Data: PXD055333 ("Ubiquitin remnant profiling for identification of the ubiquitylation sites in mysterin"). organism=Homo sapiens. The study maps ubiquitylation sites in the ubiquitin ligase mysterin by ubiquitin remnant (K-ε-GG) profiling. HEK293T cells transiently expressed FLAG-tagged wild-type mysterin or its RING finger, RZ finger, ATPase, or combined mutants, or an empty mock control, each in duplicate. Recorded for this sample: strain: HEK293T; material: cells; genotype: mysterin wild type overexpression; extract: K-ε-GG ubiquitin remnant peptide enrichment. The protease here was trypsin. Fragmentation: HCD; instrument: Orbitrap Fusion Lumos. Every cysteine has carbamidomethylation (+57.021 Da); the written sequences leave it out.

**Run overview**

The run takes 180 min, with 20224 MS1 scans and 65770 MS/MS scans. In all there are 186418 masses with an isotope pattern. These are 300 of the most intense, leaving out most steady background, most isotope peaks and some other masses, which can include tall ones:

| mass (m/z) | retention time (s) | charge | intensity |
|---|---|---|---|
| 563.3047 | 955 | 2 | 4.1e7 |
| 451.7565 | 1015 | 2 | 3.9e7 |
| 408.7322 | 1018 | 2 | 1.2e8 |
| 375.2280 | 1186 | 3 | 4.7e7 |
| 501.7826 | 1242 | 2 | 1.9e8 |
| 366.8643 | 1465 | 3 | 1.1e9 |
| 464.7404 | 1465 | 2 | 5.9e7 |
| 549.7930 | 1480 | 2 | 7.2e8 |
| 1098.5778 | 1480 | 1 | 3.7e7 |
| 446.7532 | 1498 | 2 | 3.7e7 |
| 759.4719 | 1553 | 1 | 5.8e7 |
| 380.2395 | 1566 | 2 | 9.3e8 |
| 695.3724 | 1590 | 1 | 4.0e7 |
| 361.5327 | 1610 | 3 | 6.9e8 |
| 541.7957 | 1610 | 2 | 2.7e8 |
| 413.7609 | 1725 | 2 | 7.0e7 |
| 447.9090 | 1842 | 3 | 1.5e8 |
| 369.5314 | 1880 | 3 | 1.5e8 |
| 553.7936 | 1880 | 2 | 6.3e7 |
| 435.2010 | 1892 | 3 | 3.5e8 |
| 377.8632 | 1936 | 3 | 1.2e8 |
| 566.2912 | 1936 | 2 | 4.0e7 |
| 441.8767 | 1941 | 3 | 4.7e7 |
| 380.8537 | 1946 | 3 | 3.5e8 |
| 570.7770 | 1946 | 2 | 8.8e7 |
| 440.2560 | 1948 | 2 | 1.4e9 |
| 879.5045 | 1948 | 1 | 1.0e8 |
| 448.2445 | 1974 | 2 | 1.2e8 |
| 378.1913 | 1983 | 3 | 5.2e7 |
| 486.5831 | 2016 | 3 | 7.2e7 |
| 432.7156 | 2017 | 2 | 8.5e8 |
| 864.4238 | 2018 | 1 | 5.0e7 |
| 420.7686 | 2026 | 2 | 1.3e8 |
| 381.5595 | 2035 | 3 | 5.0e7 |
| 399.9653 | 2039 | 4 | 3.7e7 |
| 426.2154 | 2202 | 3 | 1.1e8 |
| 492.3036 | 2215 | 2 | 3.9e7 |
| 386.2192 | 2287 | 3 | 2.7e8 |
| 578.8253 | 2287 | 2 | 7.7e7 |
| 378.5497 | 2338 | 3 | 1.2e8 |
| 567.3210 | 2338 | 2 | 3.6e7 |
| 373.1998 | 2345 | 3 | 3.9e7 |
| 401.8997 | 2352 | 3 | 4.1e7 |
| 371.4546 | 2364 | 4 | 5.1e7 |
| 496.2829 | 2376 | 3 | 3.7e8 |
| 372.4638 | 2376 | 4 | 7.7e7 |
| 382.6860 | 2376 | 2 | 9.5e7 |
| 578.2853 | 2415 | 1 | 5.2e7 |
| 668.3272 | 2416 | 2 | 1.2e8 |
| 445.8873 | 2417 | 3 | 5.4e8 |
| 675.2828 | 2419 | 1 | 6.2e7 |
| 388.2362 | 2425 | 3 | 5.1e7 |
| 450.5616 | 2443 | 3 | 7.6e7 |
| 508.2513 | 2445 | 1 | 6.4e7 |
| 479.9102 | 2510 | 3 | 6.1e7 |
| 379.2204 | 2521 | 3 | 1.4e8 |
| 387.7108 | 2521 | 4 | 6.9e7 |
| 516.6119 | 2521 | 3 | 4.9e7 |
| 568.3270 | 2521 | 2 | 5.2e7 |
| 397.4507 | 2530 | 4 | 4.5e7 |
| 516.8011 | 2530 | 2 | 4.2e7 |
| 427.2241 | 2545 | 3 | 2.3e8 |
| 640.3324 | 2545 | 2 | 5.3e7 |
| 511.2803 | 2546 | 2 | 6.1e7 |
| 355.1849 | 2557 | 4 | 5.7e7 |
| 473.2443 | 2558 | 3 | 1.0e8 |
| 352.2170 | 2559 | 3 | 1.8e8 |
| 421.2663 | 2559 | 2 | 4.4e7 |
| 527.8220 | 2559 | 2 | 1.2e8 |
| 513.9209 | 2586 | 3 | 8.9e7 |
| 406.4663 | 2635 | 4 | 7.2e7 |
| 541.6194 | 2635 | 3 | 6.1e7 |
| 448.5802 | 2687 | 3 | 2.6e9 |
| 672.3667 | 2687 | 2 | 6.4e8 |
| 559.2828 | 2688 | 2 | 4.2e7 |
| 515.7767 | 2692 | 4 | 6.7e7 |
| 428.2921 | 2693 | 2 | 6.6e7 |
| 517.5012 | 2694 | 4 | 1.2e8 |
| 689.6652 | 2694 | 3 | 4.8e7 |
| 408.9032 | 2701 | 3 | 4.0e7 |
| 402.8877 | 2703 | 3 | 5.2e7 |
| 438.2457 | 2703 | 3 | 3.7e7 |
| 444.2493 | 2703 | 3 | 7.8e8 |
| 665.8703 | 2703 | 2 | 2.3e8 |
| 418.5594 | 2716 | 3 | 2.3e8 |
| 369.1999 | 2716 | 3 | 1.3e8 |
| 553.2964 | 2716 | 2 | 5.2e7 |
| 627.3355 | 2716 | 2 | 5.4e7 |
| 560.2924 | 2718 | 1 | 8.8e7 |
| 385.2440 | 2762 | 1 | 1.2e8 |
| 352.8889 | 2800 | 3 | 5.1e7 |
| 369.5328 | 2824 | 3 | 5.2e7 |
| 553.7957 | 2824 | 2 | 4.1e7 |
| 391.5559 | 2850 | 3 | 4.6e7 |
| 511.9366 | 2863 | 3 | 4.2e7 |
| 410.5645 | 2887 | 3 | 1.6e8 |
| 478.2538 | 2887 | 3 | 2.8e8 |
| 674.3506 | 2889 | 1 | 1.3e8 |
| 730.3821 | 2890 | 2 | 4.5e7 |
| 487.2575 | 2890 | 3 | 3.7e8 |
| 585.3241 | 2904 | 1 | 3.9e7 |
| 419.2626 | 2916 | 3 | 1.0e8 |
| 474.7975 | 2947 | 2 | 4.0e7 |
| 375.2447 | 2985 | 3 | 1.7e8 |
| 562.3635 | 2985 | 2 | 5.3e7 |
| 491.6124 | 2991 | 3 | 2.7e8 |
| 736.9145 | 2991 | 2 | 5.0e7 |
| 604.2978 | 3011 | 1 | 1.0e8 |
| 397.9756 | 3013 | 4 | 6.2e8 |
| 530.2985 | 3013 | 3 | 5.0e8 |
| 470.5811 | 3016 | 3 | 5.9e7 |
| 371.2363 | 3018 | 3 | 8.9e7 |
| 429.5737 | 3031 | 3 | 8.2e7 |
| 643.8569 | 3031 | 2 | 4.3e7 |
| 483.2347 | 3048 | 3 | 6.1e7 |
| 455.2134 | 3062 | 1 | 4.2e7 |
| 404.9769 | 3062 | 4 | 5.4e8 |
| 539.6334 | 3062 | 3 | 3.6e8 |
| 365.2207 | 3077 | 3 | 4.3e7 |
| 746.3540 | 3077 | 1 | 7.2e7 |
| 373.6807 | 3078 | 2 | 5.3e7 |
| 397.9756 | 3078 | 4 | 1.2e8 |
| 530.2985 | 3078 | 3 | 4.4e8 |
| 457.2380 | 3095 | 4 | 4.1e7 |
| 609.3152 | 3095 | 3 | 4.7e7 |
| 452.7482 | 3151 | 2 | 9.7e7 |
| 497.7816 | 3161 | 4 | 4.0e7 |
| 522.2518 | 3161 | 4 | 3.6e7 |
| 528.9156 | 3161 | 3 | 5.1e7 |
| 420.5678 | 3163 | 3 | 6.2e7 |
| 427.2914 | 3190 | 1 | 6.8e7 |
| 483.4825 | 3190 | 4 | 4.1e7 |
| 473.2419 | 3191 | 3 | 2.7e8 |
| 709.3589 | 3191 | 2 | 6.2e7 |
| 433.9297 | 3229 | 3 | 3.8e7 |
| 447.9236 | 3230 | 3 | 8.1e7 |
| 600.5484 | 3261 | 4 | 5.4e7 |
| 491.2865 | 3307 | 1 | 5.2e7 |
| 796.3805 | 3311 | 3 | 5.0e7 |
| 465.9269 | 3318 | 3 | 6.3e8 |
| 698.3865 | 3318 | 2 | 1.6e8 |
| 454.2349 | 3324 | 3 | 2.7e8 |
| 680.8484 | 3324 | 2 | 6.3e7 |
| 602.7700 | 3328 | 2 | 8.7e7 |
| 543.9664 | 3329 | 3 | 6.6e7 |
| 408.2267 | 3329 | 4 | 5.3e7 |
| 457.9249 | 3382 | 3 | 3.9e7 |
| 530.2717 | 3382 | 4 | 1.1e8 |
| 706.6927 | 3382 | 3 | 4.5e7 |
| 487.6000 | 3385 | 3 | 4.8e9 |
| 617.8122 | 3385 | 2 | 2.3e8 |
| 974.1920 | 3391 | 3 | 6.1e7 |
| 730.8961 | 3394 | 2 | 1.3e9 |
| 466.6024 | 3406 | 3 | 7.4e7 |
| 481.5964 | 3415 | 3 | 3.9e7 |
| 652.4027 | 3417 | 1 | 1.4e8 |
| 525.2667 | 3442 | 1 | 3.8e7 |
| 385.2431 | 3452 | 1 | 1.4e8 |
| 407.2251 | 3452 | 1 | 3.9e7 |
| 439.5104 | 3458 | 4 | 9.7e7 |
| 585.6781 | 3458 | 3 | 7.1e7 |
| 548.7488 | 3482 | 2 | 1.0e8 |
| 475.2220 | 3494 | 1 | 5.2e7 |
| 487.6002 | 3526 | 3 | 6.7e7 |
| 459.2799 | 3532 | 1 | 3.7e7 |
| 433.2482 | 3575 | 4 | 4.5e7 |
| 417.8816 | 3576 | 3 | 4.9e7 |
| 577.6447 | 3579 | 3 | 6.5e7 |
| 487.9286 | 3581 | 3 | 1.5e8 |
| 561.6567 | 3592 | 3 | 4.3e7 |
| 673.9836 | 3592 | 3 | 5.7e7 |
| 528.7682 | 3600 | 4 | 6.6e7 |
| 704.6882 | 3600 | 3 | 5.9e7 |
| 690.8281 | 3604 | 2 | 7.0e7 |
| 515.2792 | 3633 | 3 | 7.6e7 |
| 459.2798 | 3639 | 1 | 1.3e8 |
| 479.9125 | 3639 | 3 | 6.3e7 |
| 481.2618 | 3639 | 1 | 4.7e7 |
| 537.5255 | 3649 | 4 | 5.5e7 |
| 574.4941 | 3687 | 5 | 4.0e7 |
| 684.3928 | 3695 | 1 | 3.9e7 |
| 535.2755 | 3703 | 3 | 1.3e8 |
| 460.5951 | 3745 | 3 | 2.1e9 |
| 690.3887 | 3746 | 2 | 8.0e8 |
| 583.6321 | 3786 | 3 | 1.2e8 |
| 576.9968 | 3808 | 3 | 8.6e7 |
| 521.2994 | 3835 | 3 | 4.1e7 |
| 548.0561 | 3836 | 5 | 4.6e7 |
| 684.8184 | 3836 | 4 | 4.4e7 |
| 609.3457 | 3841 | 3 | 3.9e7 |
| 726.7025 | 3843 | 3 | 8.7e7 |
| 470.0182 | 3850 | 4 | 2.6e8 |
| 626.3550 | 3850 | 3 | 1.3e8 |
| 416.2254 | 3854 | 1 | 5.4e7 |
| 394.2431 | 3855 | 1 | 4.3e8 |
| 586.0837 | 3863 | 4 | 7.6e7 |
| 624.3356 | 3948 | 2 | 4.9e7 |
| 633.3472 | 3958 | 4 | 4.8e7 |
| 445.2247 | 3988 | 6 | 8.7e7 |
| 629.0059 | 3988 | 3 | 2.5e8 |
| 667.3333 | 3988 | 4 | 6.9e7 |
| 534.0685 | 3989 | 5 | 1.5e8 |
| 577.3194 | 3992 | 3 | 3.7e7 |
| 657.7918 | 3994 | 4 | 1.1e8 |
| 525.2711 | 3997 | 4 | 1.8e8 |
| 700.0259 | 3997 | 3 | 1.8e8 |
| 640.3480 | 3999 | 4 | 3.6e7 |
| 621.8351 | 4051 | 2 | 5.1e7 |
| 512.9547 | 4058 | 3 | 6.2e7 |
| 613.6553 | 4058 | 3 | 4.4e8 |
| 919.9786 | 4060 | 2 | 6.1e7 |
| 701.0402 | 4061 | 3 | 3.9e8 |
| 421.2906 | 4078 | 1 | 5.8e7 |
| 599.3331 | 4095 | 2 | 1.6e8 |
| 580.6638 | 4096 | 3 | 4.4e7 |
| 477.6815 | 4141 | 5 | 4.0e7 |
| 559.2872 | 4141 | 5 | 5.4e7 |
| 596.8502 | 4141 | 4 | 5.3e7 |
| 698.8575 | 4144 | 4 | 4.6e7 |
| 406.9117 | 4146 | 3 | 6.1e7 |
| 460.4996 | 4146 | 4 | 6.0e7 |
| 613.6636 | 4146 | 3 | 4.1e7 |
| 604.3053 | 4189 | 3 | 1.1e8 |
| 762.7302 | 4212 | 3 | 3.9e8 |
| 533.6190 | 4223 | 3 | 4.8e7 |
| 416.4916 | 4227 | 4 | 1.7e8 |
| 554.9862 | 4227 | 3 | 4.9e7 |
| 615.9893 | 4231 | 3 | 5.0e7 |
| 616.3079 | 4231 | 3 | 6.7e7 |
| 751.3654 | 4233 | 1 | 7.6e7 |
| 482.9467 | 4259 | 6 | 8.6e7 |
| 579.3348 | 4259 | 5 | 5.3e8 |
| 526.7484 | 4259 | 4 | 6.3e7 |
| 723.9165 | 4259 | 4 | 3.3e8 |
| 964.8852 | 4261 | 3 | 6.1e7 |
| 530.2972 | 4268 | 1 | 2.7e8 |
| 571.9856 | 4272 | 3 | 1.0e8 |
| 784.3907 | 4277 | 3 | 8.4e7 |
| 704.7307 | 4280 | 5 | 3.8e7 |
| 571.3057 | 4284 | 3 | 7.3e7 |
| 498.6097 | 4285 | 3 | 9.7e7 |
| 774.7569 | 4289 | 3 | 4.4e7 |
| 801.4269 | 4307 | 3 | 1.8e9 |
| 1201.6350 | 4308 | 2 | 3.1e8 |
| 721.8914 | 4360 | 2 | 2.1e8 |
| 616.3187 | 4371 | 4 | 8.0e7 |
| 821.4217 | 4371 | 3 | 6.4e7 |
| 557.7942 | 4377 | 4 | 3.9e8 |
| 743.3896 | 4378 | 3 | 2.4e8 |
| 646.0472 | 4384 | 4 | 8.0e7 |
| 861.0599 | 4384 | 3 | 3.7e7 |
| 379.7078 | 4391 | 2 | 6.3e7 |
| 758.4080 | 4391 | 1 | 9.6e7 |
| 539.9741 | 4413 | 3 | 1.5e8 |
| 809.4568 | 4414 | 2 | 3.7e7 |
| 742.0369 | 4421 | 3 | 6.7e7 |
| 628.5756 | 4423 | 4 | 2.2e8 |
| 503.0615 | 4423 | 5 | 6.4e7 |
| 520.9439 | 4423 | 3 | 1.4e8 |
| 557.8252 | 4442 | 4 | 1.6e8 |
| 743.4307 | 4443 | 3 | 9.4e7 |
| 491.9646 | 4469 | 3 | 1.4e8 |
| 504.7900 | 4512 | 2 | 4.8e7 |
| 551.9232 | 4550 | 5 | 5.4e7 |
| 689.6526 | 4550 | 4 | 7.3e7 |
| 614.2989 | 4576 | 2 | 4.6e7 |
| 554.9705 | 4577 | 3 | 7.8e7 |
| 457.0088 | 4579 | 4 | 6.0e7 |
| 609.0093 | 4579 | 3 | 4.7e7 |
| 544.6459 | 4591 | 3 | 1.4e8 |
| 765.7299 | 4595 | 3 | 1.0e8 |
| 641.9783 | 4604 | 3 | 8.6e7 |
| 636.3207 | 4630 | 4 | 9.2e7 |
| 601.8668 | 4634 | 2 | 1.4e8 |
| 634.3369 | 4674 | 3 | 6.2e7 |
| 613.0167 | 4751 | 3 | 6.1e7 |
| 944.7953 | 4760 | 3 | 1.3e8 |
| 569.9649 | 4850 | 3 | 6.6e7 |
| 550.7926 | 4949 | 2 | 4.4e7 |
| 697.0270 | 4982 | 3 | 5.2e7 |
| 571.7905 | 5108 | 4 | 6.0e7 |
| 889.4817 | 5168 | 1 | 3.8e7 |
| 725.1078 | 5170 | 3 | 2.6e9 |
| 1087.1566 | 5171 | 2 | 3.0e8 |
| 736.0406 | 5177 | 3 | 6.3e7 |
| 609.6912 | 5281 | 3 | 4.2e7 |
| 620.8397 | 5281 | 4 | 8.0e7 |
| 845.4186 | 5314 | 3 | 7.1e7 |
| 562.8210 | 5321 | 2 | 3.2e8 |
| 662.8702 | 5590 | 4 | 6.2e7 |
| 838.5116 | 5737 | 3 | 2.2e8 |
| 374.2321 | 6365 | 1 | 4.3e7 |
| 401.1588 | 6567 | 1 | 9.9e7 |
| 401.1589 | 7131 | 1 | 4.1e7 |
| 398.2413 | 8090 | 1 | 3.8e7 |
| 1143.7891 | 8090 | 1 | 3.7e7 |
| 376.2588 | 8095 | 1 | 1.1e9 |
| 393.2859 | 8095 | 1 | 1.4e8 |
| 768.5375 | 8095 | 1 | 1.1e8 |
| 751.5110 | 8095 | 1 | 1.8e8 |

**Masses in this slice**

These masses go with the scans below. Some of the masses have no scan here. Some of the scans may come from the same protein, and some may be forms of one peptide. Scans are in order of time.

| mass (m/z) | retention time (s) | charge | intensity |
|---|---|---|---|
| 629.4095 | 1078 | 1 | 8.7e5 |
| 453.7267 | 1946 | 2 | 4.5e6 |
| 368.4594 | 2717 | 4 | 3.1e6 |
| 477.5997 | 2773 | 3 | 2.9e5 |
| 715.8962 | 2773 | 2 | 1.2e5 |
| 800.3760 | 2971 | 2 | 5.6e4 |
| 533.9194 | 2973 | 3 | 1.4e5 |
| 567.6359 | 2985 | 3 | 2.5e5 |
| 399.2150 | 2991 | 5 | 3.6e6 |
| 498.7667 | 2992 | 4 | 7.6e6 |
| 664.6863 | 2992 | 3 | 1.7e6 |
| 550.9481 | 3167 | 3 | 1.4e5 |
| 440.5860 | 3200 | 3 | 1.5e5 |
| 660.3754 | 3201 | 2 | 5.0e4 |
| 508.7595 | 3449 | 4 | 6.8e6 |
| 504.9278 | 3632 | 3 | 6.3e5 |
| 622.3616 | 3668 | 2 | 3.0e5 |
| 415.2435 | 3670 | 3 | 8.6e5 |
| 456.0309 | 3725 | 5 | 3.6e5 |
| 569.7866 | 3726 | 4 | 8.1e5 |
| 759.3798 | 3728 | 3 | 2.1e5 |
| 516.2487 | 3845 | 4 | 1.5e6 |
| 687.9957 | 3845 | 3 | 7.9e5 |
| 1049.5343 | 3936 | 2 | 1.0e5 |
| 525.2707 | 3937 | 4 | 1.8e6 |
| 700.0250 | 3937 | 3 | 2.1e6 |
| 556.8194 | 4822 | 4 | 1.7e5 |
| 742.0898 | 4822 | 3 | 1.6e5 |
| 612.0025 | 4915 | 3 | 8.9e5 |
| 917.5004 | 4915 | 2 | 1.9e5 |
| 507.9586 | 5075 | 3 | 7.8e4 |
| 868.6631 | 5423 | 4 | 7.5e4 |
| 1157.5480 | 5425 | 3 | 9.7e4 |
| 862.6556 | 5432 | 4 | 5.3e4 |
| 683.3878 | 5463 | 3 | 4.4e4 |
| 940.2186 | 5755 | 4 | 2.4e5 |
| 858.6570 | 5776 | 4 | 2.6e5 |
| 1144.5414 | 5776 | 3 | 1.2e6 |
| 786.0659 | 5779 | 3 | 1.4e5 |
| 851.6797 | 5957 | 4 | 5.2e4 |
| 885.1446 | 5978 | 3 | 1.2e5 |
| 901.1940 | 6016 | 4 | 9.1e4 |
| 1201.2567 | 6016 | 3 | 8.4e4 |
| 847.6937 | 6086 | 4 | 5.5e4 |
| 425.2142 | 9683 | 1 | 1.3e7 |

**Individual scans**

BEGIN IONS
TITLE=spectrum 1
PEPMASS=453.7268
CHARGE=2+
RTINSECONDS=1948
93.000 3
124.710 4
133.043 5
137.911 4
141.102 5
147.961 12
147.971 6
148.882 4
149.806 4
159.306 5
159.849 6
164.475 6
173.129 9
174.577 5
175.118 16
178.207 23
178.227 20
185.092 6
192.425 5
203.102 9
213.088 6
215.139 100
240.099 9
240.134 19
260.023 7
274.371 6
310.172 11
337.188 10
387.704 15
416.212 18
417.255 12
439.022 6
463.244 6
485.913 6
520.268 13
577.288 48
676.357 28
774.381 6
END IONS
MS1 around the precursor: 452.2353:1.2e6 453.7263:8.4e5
Peptide call: none found

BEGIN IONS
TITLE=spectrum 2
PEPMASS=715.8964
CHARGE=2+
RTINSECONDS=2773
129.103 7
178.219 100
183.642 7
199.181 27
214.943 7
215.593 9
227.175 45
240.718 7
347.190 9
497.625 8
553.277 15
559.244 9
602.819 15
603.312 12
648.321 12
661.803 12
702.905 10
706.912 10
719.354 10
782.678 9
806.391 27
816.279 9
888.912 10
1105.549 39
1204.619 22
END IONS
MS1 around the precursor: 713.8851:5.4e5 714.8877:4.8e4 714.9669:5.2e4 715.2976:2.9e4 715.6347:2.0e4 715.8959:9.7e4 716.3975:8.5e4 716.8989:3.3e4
Peptide call: LLVGK[GG]SASVDAEK (very high)
Interpreted peaks: 227.175 b2; 1105.549 y10; 199.181 a2; 806.391 y8; 1204.619 y11; 553.277 y10^2+; 602.819 y11^2+; 648.321 y6; 719.354 y7; 347.190 y3; 129.103 y1-H2O

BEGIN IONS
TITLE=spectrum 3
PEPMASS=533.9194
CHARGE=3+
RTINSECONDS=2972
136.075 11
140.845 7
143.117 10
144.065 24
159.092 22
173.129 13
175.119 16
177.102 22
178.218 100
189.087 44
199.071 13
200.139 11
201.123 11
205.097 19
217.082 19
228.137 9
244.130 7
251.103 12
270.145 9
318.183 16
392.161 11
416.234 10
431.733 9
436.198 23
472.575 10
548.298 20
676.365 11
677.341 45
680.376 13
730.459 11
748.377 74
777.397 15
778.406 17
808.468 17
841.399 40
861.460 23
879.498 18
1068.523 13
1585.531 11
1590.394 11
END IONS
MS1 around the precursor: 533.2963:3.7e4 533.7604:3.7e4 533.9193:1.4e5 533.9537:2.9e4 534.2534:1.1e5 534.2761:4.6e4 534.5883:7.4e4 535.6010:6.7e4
Peptide call: DTDSINLYK[GG]NM[Oxidation]R (high)
Interpreted peaks: 189.087 a2; 841.399 y5; 436.198 y3; 217.082 b2; 175.119 y1; 777.397 y5-CH4SO; 199.071 b2-H2O; 1068.523 y7; 136.075 immonium Y

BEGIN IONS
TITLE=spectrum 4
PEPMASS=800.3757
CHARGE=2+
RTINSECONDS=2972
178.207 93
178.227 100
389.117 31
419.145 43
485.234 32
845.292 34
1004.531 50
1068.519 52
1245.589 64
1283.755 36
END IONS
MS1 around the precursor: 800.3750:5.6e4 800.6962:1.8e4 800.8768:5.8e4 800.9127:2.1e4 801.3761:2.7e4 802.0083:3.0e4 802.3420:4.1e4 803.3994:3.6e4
Peptide call: DTDSINLYK[GG]NM[Oxidation]R (low)
Interpreted peaks: 1068.519 y7; 1004.531 y7-CH4SO; 419.145 b4

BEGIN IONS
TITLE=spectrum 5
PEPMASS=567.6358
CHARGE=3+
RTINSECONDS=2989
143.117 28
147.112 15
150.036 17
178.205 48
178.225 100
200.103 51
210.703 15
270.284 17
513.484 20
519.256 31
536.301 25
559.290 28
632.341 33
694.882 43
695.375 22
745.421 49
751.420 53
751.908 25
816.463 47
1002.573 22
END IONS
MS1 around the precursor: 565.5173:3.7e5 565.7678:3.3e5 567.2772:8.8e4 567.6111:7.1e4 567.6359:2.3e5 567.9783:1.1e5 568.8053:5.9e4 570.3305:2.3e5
Peptide call: QASEK[GG]QVALLTNER (high)
Interpreted peaks: 200.103 b2; 745.421 y6; 816.463 y7; 632.341 y5; 519.256 y4

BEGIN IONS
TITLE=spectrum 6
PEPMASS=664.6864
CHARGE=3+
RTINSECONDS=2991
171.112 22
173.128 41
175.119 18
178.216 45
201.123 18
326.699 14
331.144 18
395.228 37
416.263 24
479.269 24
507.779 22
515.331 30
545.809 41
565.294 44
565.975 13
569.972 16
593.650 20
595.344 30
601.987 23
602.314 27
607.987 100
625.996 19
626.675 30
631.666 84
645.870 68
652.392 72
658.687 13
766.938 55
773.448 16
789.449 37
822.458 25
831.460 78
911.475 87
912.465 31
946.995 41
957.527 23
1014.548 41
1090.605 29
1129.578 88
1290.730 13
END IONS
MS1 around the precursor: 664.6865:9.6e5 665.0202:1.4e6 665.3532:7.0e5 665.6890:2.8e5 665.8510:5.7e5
Peptide call: VACEK[GG]TVSTLHHVLQR (very high)
Interpreted peaks: 607.987 y14^3+; 911.475 y14^2+; 631.666 y15^3+; 831.460 y13^2+; 652.392 y5; 645.870 y11^2+; 766.938 y12^2+; 173.128 int. TV-CO; 545.809 y9^2+; 946.995 y15^2+; 395.228 y6^2+; 789.449 y6; 515.331 y4; 595.344 y10^2+; 1090.605 y9; 822.458 y13-H2O^2+; 416.263 y3; 171.112 b2; 175.119 y1; 201.123 int. TV; 331.144 b3; 326.699 y5^2+; 658.687 prec-H2O^3+; 1290.730 y11

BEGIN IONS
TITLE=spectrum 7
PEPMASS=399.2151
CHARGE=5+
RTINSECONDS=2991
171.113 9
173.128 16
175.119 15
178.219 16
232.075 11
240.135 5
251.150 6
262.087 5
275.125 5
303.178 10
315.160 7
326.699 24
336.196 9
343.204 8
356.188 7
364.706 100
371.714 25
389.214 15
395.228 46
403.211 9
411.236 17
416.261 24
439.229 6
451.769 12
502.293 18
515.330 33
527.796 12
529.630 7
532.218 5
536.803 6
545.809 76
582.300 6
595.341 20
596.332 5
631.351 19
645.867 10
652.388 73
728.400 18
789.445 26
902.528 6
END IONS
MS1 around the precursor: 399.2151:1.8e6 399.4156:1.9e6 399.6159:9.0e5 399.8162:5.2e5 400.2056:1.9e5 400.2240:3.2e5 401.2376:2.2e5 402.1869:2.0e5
The same neutral mass as scan 6, in a different charge state and at about the same time. Shared peaks include that scan's y4, y5, y5^2+, y6, y6^2+, y9^2+, y10^2+ and y11^2+.
Peptide call: VACEK[GG]TVSTLHHVLQR (very high)
Interpreted peaks: 545.809 y9^2+; 652.388 y5; 395.228 y6^2+; 515.330 y4; 789.445 y6; 326.699 y5^2+; 416.261 y3; 595.341 y10^2+; 502.293 y8^2+; 175.119 y1; 451.769 y7^2+; 232.075 int. AC; 645.867 y11^2+; 303.178 y2; 171.113 b2; 251.150 int. LH; 536.803 y9-H2O^2+; 902.528 y7; 439.229 int. STLH; 275.125 int. HH; 532.218 int. CEK[GG]

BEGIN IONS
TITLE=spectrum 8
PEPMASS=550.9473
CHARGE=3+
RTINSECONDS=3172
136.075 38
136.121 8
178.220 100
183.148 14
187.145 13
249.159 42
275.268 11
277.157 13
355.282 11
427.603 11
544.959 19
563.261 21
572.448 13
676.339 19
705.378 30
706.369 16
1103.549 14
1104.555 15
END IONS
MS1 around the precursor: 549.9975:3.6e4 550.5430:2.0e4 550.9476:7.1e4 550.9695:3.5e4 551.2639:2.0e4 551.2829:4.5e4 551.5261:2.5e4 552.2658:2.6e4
Peptide call: LYAAEGQK[GG]LMQER (high)
Interpreted peaks: 249.159 a2; 136.075 immonium Y; 563.261 y4; 676.339 y5; 1104.555 y8 13C; 1103.549 y8; 277.157 b2

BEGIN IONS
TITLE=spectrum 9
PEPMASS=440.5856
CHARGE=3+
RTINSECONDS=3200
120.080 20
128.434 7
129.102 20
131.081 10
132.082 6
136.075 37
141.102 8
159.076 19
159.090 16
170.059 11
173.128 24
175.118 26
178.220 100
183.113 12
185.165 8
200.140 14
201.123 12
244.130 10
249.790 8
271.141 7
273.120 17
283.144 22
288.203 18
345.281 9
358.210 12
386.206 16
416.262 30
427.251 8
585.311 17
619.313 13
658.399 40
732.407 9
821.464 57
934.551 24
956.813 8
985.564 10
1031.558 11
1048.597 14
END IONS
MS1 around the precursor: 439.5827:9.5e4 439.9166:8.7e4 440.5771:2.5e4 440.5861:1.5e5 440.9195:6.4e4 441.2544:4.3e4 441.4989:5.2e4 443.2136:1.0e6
Peptide call: ISANLYK[GG]QLR (very high)
Interpreted peaks: 821.464 y5; 658.399 y4; 136.075 immonium Y; 416.262 y3; 175.118 y1; 934.551 y6; 173.128 a2; 159.076 int. SA; 288.203 y2; 273.120 int. SAN; 386.206 b4; 1048.597 y7; 201.123 b2; 358.210 a4; 183.113 b2-H2O; 1031.558 y7-NH3; 131.081 int. SA-CO

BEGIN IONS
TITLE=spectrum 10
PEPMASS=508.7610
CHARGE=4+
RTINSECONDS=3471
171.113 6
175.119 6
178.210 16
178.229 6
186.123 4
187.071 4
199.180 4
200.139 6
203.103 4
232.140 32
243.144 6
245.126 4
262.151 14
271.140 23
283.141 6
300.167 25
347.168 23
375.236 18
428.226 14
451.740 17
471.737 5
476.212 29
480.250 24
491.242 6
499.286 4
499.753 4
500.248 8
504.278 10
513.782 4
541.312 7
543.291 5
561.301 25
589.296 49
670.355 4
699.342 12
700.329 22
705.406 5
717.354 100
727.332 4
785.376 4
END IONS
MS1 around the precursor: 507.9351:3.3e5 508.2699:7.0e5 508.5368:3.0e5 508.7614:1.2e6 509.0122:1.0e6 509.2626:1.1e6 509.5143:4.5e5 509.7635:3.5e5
Peptide call: AVIK[GG]AQHPDYSFGELSR (high)
Interpreted peaks: 561.301 y5; 375.236 y3; 262.151 y2; 504.278 y4; 175.119 y1; 171.113 b2; 543.291 y5-H2O; 245.126 y2-NH3

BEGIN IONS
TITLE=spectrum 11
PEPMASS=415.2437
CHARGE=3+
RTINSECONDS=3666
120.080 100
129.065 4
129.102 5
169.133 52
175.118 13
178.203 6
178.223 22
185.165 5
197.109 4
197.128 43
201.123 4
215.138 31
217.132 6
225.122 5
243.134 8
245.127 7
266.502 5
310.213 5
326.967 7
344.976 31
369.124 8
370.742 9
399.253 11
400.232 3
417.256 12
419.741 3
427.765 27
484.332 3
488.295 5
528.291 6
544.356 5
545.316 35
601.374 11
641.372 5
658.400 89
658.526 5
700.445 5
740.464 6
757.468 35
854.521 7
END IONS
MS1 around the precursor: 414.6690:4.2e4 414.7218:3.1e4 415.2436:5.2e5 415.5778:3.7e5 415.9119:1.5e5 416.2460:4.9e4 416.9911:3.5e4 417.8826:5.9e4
Peptide call: ELFPVLQK[GG]R (very high)
Interpreted peaks: 120.080 immonium F; 658.400 y4; 169.133 int. PV-CO; 197.128 int. PV; 757.468 y5; 545.316 y3; 215.138 a2; 427.765 y6^2+; 175.118 y1; 417.256 y2; 243.134 b2; 854.521 y6; 245.127 int. FP; 217.132 int. FP-CO; 528.291 y3-NH3; 225.122 b2-H2O; 641.372 y4-NH3; 310.213 int. PVL; 400.232 y2-NH3

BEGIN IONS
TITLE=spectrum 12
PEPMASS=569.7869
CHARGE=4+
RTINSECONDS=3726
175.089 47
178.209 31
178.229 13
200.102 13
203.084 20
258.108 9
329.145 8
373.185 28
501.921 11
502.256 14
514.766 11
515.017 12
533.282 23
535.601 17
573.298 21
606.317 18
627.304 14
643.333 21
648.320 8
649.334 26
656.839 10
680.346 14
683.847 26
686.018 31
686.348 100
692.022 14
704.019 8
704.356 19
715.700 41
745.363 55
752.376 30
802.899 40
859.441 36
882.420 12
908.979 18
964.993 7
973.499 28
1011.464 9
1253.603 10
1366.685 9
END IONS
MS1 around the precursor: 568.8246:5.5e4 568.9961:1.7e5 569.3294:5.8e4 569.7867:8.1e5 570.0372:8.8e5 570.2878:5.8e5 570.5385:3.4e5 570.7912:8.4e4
Peptide call: MAQEVLTHLK[GG]EHPDAWTR (very high)
Interpreted peaks: 745.363 y6; 175.089 a2; 715.700 y17^3+; 802.899 y12^2+; 859.441 y13^2+; 752.376 y11^2+; 973.499 y15^2+; 373.185 y6^2+; 649.334 y15^3+; 683.847 y10^2+; 533.282 y4; 573.298 y13^3+; 203.084 b2; 606.317 y14^3+; 908.979 y14^2+; 535.601 y12^3+; 627.304 y9^2+; 502.256 y11^3+ 13C; 692.022 y16^3+; 200.102 int. AQ; 882.420 y7; 501.921 y11^3+; 1253.603 y9; 258.108 int. QE; 1011.464 y8; 1366.685 y10; 329.145 int. AQE; 964.993 y15-NH3^2+

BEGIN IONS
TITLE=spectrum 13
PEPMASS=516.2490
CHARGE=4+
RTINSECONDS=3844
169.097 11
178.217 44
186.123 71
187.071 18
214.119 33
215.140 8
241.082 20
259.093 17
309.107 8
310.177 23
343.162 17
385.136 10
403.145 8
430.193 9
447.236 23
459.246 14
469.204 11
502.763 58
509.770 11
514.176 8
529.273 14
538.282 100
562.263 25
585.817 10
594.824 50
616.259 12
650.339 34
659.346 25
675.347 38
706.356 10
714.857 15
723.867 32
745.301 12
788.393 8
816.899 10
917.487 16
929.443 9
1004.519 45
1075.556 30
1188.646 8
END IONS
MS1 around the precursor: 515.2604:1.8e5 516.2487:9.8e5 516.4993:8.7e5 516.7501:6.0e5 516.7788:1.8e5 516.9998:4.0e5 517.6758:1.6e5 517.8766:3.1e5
Peptide call: NVESGEEELASK[GG]LDHYK (very high)
Interpreted peaks: 538.282 y8^2+; 186.123 a2; 502.763 y7^2+; 594.824 y9^2+; 1004.519 y7; 675.347 y5; 650.339 y10-H2O^2+; 214.119 b2; 723.867 y11^2+; 1075.556 y8; 659.346 y10^2+; 562.263 y4; 310.177 y2; 447.236 y3; 241.082 int. EE-H2O; 187.071 int. GE; 343.162 b3; 259.093 int. EE; 917.487 y6; 714.857 y11-H2O^2+; 529.273 y8-H2O^2+; 459.246 y6^2+; 616.259 b6; 745.301 b7; 469.204 b5-H2O; 816.899 y13^2+; 585.817 y9-H2O^2+; 430.193 b4; 403.145 int. ESGE; 788.393 y12^2+; 1188.646 y9

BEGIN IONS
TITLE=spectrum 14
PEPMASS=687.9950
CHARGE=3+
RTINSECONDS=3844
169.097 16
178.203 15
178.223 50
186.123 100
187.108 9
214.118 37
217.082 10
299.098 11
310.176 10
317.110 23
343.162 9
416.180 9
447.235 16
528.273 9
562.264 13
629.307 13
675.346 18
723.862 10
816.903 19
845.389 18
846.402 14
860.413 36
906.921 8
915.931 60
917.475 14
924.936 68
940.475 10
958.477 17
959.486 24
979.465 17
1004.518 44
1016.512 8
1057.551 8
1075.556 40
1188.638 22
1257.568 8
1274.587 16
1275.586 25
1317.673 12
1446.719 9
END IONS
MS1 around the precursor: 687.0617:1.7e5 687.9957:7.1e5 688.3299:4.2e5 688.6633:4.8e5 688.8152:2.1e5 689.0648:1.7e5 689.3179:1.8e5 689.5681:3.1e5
Same neutral mass as scan 13, at another charge and at about the same time. The peaks in common include scan 13's y4, y5, y6, y7, y8, y9, y11^2+ and y13^2+.
Peptide call: NVESGEEELASK[GG]LDHYK (very high)
Interpreted peaks: 186.123 a2; 924.936 y15^2+; 915.931 y15-H2O^2+; 1004.518 y7; 1075.556 y8; 214.118 b2; 860.413 y14^2+; 1188.638 y9; 816.903 y13^2+; 675.346 y5; 447.235 y3; 917.475 y6; 562.264 y4; 1317.673 y10; 723.862 y11^2+; 310.176 y2; 217.082 int. ES; 343.162 b3; 1446.719 y11; 1057.551 y8-H2O

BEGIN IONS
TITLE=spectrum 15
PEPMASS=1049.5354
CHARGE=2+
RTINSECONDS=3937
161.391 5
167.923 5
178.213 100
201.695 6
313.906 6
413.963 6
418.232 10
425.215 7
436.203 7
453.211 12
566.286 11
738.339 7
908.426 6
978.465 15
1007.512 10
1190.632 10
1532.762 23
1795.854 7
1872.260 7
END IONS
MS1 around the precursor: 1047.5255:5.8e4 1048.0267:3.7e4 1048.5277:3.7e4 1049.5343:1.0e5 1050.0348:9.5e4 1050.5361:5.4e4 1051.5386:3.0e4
Peptide call: DLSHIGDAVVISCAK[GG]DGVK (high)
Interpreted peaks: 1532.762 y14; 978.465 y8; 453.211 b4; 566.286 b5; 1190.632 y10; 1007.512 b10; 418.232 y4; 1795.854 b16; 738.339 b7; 425.215 a4

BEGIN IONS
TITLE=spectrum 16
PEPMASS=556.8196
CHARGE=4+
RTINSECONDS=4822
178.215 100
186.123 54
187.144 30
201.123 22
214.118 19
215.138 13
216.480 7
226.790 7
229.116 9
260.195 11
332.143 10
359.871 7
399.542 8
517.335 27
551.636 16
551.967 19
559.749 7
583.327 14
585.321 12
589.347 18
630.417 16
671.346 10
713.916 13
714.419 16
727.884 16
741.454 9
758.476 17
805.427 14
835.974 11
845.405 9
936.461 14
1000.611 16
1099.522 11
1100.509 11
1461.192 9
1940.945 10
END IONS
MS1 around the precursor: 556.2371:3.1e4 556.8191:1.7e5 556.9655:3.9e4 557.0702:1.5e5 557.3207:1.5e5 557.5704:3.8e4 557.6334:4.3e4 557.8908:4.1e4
Peptide call: NVDILKDPETVK[GG]QLGSILK (high)
Interpreted peaks: 186.123 a2; 187.144 y3^2+; 517.335 y5; 214.118 b2; 758.476 y7; 630.417 y6; 714.419 y12^2+ 13C; 1000.611 y8; 713.916 y12^2+; 260.195 y2; 741.454 y7-NH3

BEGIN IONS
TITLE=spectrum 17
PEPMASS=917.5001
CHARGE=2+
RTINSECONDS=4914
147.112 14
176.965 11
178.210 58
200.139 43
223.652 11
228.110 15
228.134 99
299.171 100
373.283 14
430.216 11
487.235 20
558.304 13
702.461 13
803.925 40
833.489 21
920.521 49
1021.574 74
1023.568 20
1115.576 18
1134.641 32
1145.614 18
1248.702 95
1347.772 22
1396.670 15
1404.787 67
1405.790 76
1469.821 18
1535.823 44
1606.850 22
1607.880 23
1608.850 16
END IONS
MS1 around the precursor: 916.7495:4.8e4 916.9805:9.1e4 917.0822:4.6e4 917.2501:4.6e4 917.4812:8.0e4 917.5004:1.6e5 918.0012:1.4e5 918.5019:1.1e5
Peptide call: NLAMGVNLTSMSK[GG]ILK (very high)
Interpreted peaks: 299.171 b3; 228.134 b2; 1248.702 y10; 1405.790 y12 13C; 1021.574 y8; 1404.787 y12; 920.521 y7; 1535.823 y13; 200.139 a2; 803.925 y14^2+; 1134.641 y9; 1347.772 y11; 1606.850 y14; 833.489 y6; 487.235 b5; 373.283 y3; 147.112 y1; 702.461 y5; 430.216 b4

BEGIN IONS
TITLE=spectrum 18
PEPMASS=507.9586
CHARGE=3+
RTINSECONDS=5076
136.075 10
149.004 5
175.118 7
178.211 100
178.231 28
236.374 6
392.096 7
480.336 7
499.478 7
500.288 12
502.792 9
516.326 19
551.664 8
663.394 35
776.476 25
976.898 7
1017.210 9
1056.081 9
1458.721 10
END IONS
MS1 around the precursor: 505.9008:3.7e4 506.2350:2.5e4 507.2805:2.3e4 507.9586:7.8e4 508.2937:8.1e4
Peptide call: QLYLPMLFK[GG]VR (very high)
Interpreted peaks: 663.394 y4; 776.476 y5; 516.326 y3; 500.288 b4-H2O; 136.075 immonium Y; 502.792 y7^2+; 175.118 y1

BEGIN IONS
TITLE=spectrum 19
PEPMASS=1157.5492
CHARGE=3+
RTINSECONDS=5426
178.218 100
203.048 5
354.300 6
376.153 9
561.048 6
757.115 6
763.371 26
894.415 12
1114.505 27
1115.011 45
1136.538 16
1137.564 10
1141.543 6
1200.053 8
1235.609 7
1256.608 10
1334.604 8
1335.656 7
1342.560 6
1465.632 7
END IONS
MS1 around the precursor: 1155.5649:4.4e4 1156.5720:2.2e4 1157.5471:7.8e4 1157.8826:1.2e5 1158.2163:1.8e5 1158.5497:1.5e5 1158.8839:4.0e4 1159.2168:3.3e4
Peptide call: LM[Oxidation]DLDVEQLGIPEQEYSCVVK[GG]MPSGEFAR (low)
Interpreted peaks: 1115.011 y18^2+ 13C; 1114.505 y18^2+; 763.371 y7; 1136.538 y9; 894.415 y8; 376.153 b3; 1235.609 y10

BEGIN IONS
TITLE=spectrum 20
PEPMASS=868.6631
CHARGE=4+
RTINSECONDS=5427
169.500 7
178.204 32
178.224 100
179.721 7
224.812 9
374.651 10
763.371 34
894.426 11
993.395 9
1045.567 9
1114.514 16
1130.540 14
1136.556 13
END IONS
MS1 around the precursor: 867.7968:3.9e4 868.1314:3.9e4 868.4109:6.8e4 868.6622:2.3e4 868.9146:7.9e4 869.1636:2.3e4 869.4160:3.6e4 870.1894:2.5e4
Peptide call: LM[Oxidation]DLDVEQLGIPEQEYSCVVK[GG]MPSGEFAR via the M+1 peak (low)
Interpreted peaks: 763.371 y7; 1114.514 y18^2+; 1130.540 b10; 1136.556 y9; 894.426 y8

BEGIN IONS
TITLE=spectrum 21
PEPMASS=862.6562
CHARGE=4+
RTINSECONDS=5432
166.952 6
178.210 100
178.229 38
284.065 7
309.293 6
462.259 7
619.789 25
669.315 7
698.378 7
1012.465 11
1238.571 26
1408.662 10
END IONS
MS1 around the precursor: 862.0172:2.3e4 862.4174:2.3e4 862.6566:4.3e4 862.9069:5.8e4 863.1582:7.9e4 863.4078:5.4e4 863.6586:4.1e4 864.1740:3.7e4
Peptide call: VSDYEM[Oxidation]K[GG]LMDLDVEQLGIPEQEYSCVVK (very low); alternatively VSDYEMK[GG]LM[Oxidation]DLDVEQLGIPEQEYSCVVK (very low)
These differ only in where the modification sits.
Interpreted peaks for the first candidate: 1238.571 y10; 619.789 y10^2+; 1012.465 y8; 1408.662 y12

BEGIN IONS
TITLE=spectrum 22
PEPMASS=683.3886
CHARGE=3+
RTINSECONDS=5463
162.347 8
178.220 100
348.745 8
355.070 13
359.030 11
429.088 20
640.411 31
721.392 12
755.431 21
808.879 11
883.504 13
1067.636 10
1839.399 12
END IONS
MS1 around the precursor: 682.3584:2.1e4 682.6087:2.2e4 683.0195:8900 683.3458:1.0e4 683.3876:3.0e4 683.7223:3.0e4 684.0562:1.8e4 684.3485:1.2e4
Peptide call: QSPEALLK[GG]ALQDPALALR (low)
Interpreted peaks: 640.411 y6; 755.431 y7; 883.504 y8; 721.392 b7-H2O; 1067.636 y10

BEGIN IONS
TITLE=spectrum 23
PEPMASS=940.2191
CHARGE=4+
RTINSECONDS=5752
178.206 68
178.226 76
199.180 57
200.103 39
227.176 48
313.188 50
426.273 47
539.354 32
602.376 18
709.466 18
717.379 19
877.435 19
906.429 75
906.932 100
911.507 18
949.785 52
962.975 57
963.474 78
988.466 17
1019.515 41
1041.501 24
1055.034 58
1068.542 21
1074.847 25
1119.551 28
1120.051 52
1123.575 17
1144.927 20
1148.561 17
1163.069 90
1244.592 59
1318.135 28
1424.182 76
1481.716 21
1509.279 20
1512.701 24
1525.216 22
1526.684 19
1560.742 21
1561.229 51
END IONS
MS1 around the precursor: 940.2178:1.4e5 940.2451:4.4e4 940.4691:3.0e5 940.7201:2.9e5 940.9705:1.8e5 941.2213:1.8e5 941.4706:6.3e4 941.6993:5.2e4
Peptide call: LIAQIVASDPDFYSEAILGK[GG]TNQEYCDWIKR (very high)
Interpreted peaks: 906.932 y13^2+ 13C; 1163.069 y18^2+; 963.474 y14^2+ 13C; 1424.182 y22^2+; 906.429 y13^2+; 1244.592 y19^2+; 1055.034 y16^2+; 962.975 y14^2+; 199.180 a2; 1120.051 y17^2+ 13C; 949.785 y22^3+; 313.188 int. IAQ; 227.176 b2; 426.273 b4; 1019.515 y15^2+; 200.103 int. AQ; 539.354 b5; 1119.551 y17^2+; 1318.135 y20^2+; 1512.701 y11; 1525.216 y24^2+; 1560.742 y25^2+; 1481.716 y23^2+; 877.435 y6; 709.466 b7; 602.376 y4; 911.507 b9; 1123.575 b20^2+

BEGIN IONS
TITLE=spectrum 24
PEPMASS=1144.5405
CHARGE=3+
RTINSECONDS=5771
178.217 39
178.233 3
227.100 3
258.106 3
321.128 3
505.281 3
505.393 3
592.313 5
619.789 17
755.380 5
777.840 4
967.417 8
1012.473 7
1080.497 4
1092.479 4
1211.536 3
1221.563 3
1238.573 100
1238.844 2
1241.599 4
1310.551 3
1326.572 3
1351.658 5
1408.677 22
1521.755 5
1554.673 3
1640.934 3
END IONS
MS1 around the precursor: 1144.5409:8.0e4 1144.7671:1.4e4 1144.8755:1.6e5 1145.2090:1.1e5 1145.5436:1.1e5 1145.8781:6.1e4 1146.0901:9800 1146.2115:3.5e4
Peptide call: VSDYEMK[GG]LMDLDVEQLGIPEQEYSCVVK (high)
Interpreted peaks: 1238.573 y10; 1408.677 y12; 619.789 y10^2+; 967.417 b7; 1012.473 y8; 592.313 y5; 755.380 y6; 1351.658 y11; 1521.755 y13; 1080.497 b8; 777.840 b12^2+; 1211.536 b9; 1554.673 b12; 1326.572 b10; 505.281 y4; 258.106 int. EQ; 1221.563 y10-NH3

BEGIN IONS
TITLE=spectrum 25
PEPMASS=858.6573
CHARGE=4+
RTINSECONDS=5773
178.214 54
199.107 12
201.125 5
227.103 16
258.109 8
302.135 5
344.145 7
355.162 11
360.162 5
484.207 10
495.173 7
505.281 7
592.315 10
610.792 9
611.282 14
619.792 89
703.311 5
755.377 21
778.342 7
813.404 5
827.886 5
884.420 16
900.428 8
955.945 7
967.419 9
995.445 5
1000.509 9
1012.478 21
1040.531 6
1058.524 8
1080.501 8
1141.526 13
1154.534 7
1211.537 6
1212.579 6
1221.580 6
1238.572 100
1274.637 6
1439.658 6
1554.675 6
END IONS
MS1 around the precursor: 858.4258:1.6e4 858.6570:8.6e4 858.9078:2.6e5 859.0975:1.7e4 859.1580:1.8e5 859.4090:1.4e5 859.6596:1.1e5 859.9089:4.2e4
Same neutral mass as scan 24, at another charge and at about the same time. The peaks in common include that scan's b9, b12, y4, y5, y6, y8, y10 and y10^2+.
Peptide call: VSDYEMK[GG]LMDLDVEQLGIPEQEYSCVVK (very high)
Interpreted peaks: 1238.572 y10; 619.792 y10^2+; 755.377 y6; 1012.478 y8; 884.420 y7; 227.103 int. PE; 611.282 y10-NH3^2+; 1141.526 y9; 199.107 int. PE-CO; 355.162 int. PEQ; 484.207 b7^2+; 592.315 y5; 967.419 b7; 610.792 y10-H2O^2+; 1080.501 b8; 258.109 int. EQ; 505.281 y4; 495.173 int. SDYE; 344.145 int. DLD; 1439.658 b11; 1554.675 b12; 1211.537 b9; 995.445 y8-NH3; 302.135 b3

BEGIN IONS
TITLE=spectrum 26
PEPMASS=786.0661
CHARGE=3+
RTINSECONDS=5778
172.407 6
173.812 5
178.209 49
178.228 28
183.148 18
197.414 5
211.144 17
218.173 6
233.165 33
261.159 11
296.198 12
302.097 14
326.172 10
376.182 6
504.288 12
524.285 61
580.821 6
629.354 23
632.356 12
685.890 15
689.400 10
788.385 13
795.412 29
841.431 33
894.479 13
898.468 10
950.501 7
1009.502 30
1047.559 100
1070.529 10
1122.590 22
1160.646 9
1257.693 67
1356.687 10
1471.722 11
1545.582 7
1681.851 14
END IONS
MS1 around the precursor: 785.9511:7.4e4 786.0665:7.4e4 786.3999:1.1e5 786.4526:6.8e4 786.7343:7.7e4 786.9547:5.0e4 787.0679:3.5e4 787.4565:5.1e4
Peptide call: FLDGELPLDSFIDVYQSK[GG]R (very high)
Interpreted peaks: 841.431 y13^2+; 233.165 a2; 1009.502 y7; 795.412 y5; 1122.590 y8; 1681.851 y13; 302.097 int. DGE; 894.479 y6; 632.356 y4; 504.288 y3; 1471.722 y11; 261.159 b2; 326.172 int. PLD; 1356.687 y10; 376.182 b3
Probable second peptide in the scan: ISLPLPNFSSLNLR (2+), giving 950.501 y8; 1047.559 y9; 1160.646 y10; 1257.693 y11

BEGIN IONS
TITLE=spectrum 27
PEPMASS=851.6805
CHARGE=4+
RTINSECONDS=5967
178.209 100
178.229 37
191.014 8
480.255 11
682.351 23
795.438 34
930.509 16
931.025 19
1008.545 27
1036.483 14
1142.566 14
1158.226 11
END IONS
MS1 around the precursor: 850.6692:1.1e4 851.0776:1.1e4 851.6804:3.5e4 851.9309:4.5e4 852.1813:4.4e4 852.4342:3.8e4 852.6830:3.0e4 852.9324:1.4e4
Peptide call: IMDHVEESLCSAATPK[GG]VTQALNVLTTTFGR (low)
Interpreted peaks: 795.438 y7; 1008.545 y9; 682.351 y6; 930.509 y16^2+; 1036.483 b9-H2O; 480.255 y4

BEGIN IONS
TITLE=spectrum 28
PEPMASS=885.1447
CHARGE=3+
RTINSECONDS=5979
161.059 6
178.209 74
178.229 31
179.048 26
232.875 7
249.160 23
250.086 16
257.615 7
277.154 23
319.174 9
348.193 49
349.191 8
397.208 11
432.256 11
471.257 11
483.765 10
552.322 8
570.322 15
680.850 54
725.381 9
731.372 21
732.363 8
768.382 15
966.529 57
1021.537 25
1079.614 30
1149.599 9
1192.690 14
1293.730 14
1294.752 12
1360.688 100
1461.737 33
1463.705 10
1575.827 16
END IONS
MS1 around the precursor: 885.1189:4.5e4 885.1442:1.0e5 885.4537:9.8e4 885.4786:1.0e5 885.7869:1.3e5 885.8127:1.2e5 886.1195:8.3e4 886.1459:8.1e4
Peptide call: EK[GG]VVPLADIITPNQFEAELLSGR (high)
Interpreted peaks: 1360.688 y12; 966.529 b8; 680.850 y12^2+; 1461.737 y13; 1079.614 b9; 1021.537 y9; 277.154 b4-NH3^2+; 731.372 y13^2+; 570.322 b4; 1192.690 b10; 1293.730 b11; 397.208 int. PLAD; 471.257 b3; 432.256 y4; 483.765 b8^2+; 1149.599 y10; 319.174 y3; 552.322 b4-H2O

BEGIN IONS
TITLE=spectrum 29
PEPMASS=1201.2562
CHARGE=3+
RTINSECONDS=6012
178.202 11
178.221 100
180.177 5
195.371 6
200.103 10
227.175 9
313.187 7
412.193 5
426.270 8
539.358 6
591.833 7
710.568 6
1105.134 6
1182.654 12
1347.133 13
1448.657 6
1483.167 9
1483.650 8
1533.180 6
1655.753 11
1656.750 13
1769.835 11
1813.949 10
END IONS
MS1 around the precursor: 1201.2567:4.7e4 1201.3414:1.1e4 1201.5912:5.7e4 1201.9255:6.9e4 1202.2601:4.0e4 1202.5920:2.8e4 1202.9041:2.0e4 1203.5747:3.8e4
Against scan 23, the neutral mass is about 156.10 Da lighter. Shared peaks include scan 23's b2, b4 and b5.
Peptide call: LIAQIVASDPDFYSEAILGK[GG]TNQEYCDWIK (low)
Interpreted peaks: 1656.750 y12 13C; 1655.753 y12; 227.175 b2; 426.270 b4; 539.358 b5

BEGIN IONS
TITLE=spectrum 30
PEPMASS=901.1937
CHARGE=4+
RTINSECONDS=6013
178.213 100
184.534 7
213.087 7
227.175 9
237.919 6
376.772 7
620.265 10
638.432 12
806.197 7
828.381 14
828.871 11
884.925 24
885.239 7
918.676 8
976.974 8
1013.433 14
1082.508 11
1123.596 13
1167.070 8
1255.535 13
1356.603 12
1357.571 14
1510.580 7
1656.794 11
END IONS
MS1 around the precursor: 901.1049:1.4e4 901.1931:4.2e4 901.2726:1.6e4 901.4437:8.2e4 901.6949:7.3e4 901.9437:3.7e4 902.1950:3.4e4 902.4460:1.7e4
Compared with scan 23, the neutral mass is about 156.10 Da lighter. Shared peaks include that scan's b2. Shifted by that mass, divided by the ion's charge: that scan's y11 to 1356.603 (y10 here), y13^2+ to 828.381 (y12^2+ here), y14^2+ to 884.925 (y13^2+ here), y16^2+ to 976.974 (y15^2+ here).
Peptide call: LIAQIVASDPDFYSEAILGK[GG]TNQEYCDWIK (high)
Interpreted peaks: 884.925 y13^2+; 828.381 y12^2+; 1013.433 y7; 1123.596 b11; 1255.535 y9; 638.432 b6; 1356.603 y10; 227.175 b2; 976.974 y15^2+

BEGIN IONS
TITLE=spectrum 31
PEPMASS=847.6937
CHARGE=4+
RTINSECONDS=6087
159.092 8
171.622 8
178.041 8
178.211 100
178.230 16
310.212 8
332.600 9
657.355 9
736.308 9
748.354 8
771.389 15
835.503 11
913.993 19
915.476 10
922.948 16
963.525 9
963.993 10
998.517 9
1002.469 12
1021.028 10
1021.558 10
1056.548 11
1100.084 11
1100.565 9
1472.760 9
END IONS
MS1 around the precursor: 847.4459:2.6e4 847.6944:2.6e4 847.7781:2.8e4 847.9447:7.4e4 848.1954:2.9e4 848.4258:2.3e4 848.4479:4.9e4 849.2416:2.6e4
Peptide call: ATPLSSTVTLSMSADVPLVVEYK[GG]IADMGHLK (low)
Interpreted peaks: 913.993 y15^2+; 771.389 y7; 1056.548 y18^2+; 1100.084 y19^2+; 1021.028 y17^2+; 963.525 y16^2+; 310.212 int. VPL

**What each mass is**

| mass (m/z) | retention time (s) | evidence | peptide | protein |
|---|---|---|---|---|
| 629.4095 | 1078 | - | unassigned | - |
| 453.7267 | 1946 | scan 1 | unassigned | - |
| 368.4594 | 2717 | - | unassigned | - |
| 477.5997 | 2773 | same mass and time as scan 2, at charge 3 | LLVGK[GG]SASVDAEK | CUL4B (or a close relative) |
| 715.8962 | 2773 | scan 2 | LLVGK[GG]SASVDAEK | CUL4B (or a close relative) |
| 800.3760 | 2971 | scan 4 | DTDSINLYK[GG]NM[Oxidation]R (uncertain) | XPO1, if the peptide is right |
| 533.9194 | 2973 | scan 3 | DTDSINLYK[GG]NM[Oxidation]R | XPO1 |
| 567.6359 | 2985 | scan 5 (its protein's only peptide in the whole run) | QASEK[GG]QVALLTNER | ORC3 (rests on one peptide) |
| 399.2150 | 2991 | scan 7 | VACEK[GG]TVSTLHHVLQR | PDXK |
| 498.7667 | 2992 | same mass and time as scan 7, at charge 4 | VACEK[GG]TVSTLHHVLQR | PDXK |
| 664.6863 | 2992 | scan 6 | VACEK[GG]TVSTLHHVLQR | PDXK |
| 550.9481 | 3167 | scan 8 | LYAAEGQK[GG]LMQER | CUL4B |
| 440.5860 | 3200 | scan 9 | ISANLYK[GG]QLR | CUL4B |
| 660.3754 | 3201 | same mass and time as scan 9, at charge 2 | ISANLYK[GG]QLR | CUL4B |
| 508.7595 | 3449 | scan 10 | AVIK[GG]AQHPDYSFGELSR | PBRM1 |
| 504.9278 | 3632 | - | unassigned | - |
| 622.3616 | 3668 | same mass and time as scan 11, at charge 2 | ELFPVLQK[GG]R | BRAT1 |
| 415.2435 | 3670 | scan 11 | ELFPVLQK[GG]R | BRAT1 |
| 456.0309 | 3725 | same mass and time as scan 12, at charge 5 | MAQEVLTHLK[GG]EHPDAWTR | XPO1 |
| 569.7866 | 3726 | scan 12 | MAQEVLTHLK[GG]EHPDAWTR | XPO1 |
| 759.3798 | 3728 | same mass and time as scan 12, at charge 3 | MAQEVLTHLK[GG]EHPDAWTR | XPO1 |
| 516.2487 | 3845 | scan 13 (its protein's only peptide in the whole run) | NVESGEEELASK[GG]LDHYK | PGAM5 (rests on one peptide) |
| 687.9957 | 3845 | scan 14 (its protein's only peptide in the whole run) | NVESGEEELASK[GG]LDHYK | PGAM5 (rests on one peptide) |
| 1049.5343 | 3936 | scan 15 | DLSHIGDAVVISCAK[GG]DGVK | PCNA |
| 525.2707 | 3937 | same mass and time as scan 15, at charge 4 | DLSHIGDAVVISCAK[GG]DGVK | PCNA |
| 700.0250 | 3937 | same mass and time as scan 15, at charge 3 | DLSHIGDAVVISCAK[GG]DGVK | PCNA |
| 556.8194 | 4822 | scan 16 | NVDILKDPETVK[GG]QLGSILK | XPO1 |
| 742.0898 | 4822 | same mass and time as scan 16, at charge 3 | NVDILKDPETVK[GG]QLGSILK | XPO1 |
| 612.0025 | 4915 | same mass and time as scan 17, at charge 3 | NLAMGVNLTSMSK[GG]ILK | PCNA |
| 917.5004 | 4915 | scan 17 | NLAMGVNLTSMSK[GG]ILK | PCNA |
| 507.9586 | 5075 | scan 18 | QLYLPMLFK[GG]VR | XPO1 |
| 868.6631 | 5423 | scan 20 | LM[Oxidation]DLDVEQLGIPEQEYSCVVK[GG]MPSGEFAR via the M+1 peak (uncertain) | PCNA, if the peptide is right |
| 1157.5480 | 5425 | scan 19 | LM[Oxidation]DLDVEQLGIPEQEYSCVVK[GG]MPSGEFAR (uncertain) | PCNA, if the peptide is right |
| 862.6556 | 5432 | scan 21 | VSDYEM[Oxidation]K[GG]LMDLDVEQLGIPEQEYSCVVK (only a guess) | PCNA, if the peptide is right |
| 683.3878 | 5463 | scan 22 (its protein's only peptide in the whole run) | QSPEALLK[GG]ALQDPALALR (uncertain) | IQGAP3, if the peptide is right (rests on one peptide) |
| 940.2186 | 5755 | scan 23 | LIAQIVASDPDFYSEAILGK[GG]TNQEYCDWIKR | YOD1 |
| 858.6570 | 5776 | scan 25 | VSDYEMK[GG]LMDLDVEQLGIPEQEYSCVVK | PCNA |
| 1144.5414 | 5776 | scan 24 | VSDYEMK[GG]LMDLDVEQLGIPEQEYSCVVK | PCNA |
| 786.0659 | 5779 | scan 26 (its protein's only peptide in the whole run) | FLDGELPLDSFIDVYQSK[GG]R | VPS37B (rests on one peptide) |
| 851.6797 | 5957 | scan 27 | IMDHVEESLCSAATPK[GG]VTQALNVLTTTFGR (uncertain) | BRAT1, if the peptide is right |
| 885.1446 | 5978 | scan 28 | EK[GG]VVPLADIITPNQFEAELLSGR | PDXK |
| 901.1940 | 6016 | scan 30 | LIAQIVASDPDFYSEAILGK[GG]TNQEYCDWIK | YOD1 |
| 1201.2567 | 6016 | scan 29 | LIAQIVASDPDFYSEAILGK[GG]TNQEYCDWIK (uncertain) | YOD1, if the peptide is right |
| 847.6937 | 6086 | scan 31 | ATPLSSTVTLSMSADVPLVVEYK[GG]IADMGHLK (uncertain) | PCNA, if the peptide is right |
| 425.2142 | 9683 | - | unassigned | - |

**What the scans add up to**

- Scans 2, 8 and 9: 3 peptides of Cullin-4B (CUL4B, Q13620). These scans cover residues 252-261, 396-408 and 615-627 of its 913 residues. 1 of the peptides could also come from a close relative.
- Scans 3, 12, 16 and 18: 4 peptides of Exportin-1 (XPO1, O14980). These scans cover residues 45-62, 407-417, 447-458 and 675-693 of its 1071 residues. Scan 4 may belong here too.
- Scans 6, 7 and 28: 2 peptides of Pyridoxal kinase (PDXK, O00764). These scans cover residues 138-160 and 254-269 of its 312 residues.
- Scans 15, 17, 24 and 25: 3 peptides of Proliferating cell nuclear antigen (PCNA, P12004). These scans cover residues 65-80, 111-138 and 150-168 of its 261 residues. Scans 19, 20, 21 and 31 may belong here too.
- Scans 23 and 30: 2 peptides of Ubiquitin thioesterase OTU1 (YOD1, Q5VVQ6). These scans cover residues 185-215 of its 348 residues. Scan 29 may belong here too.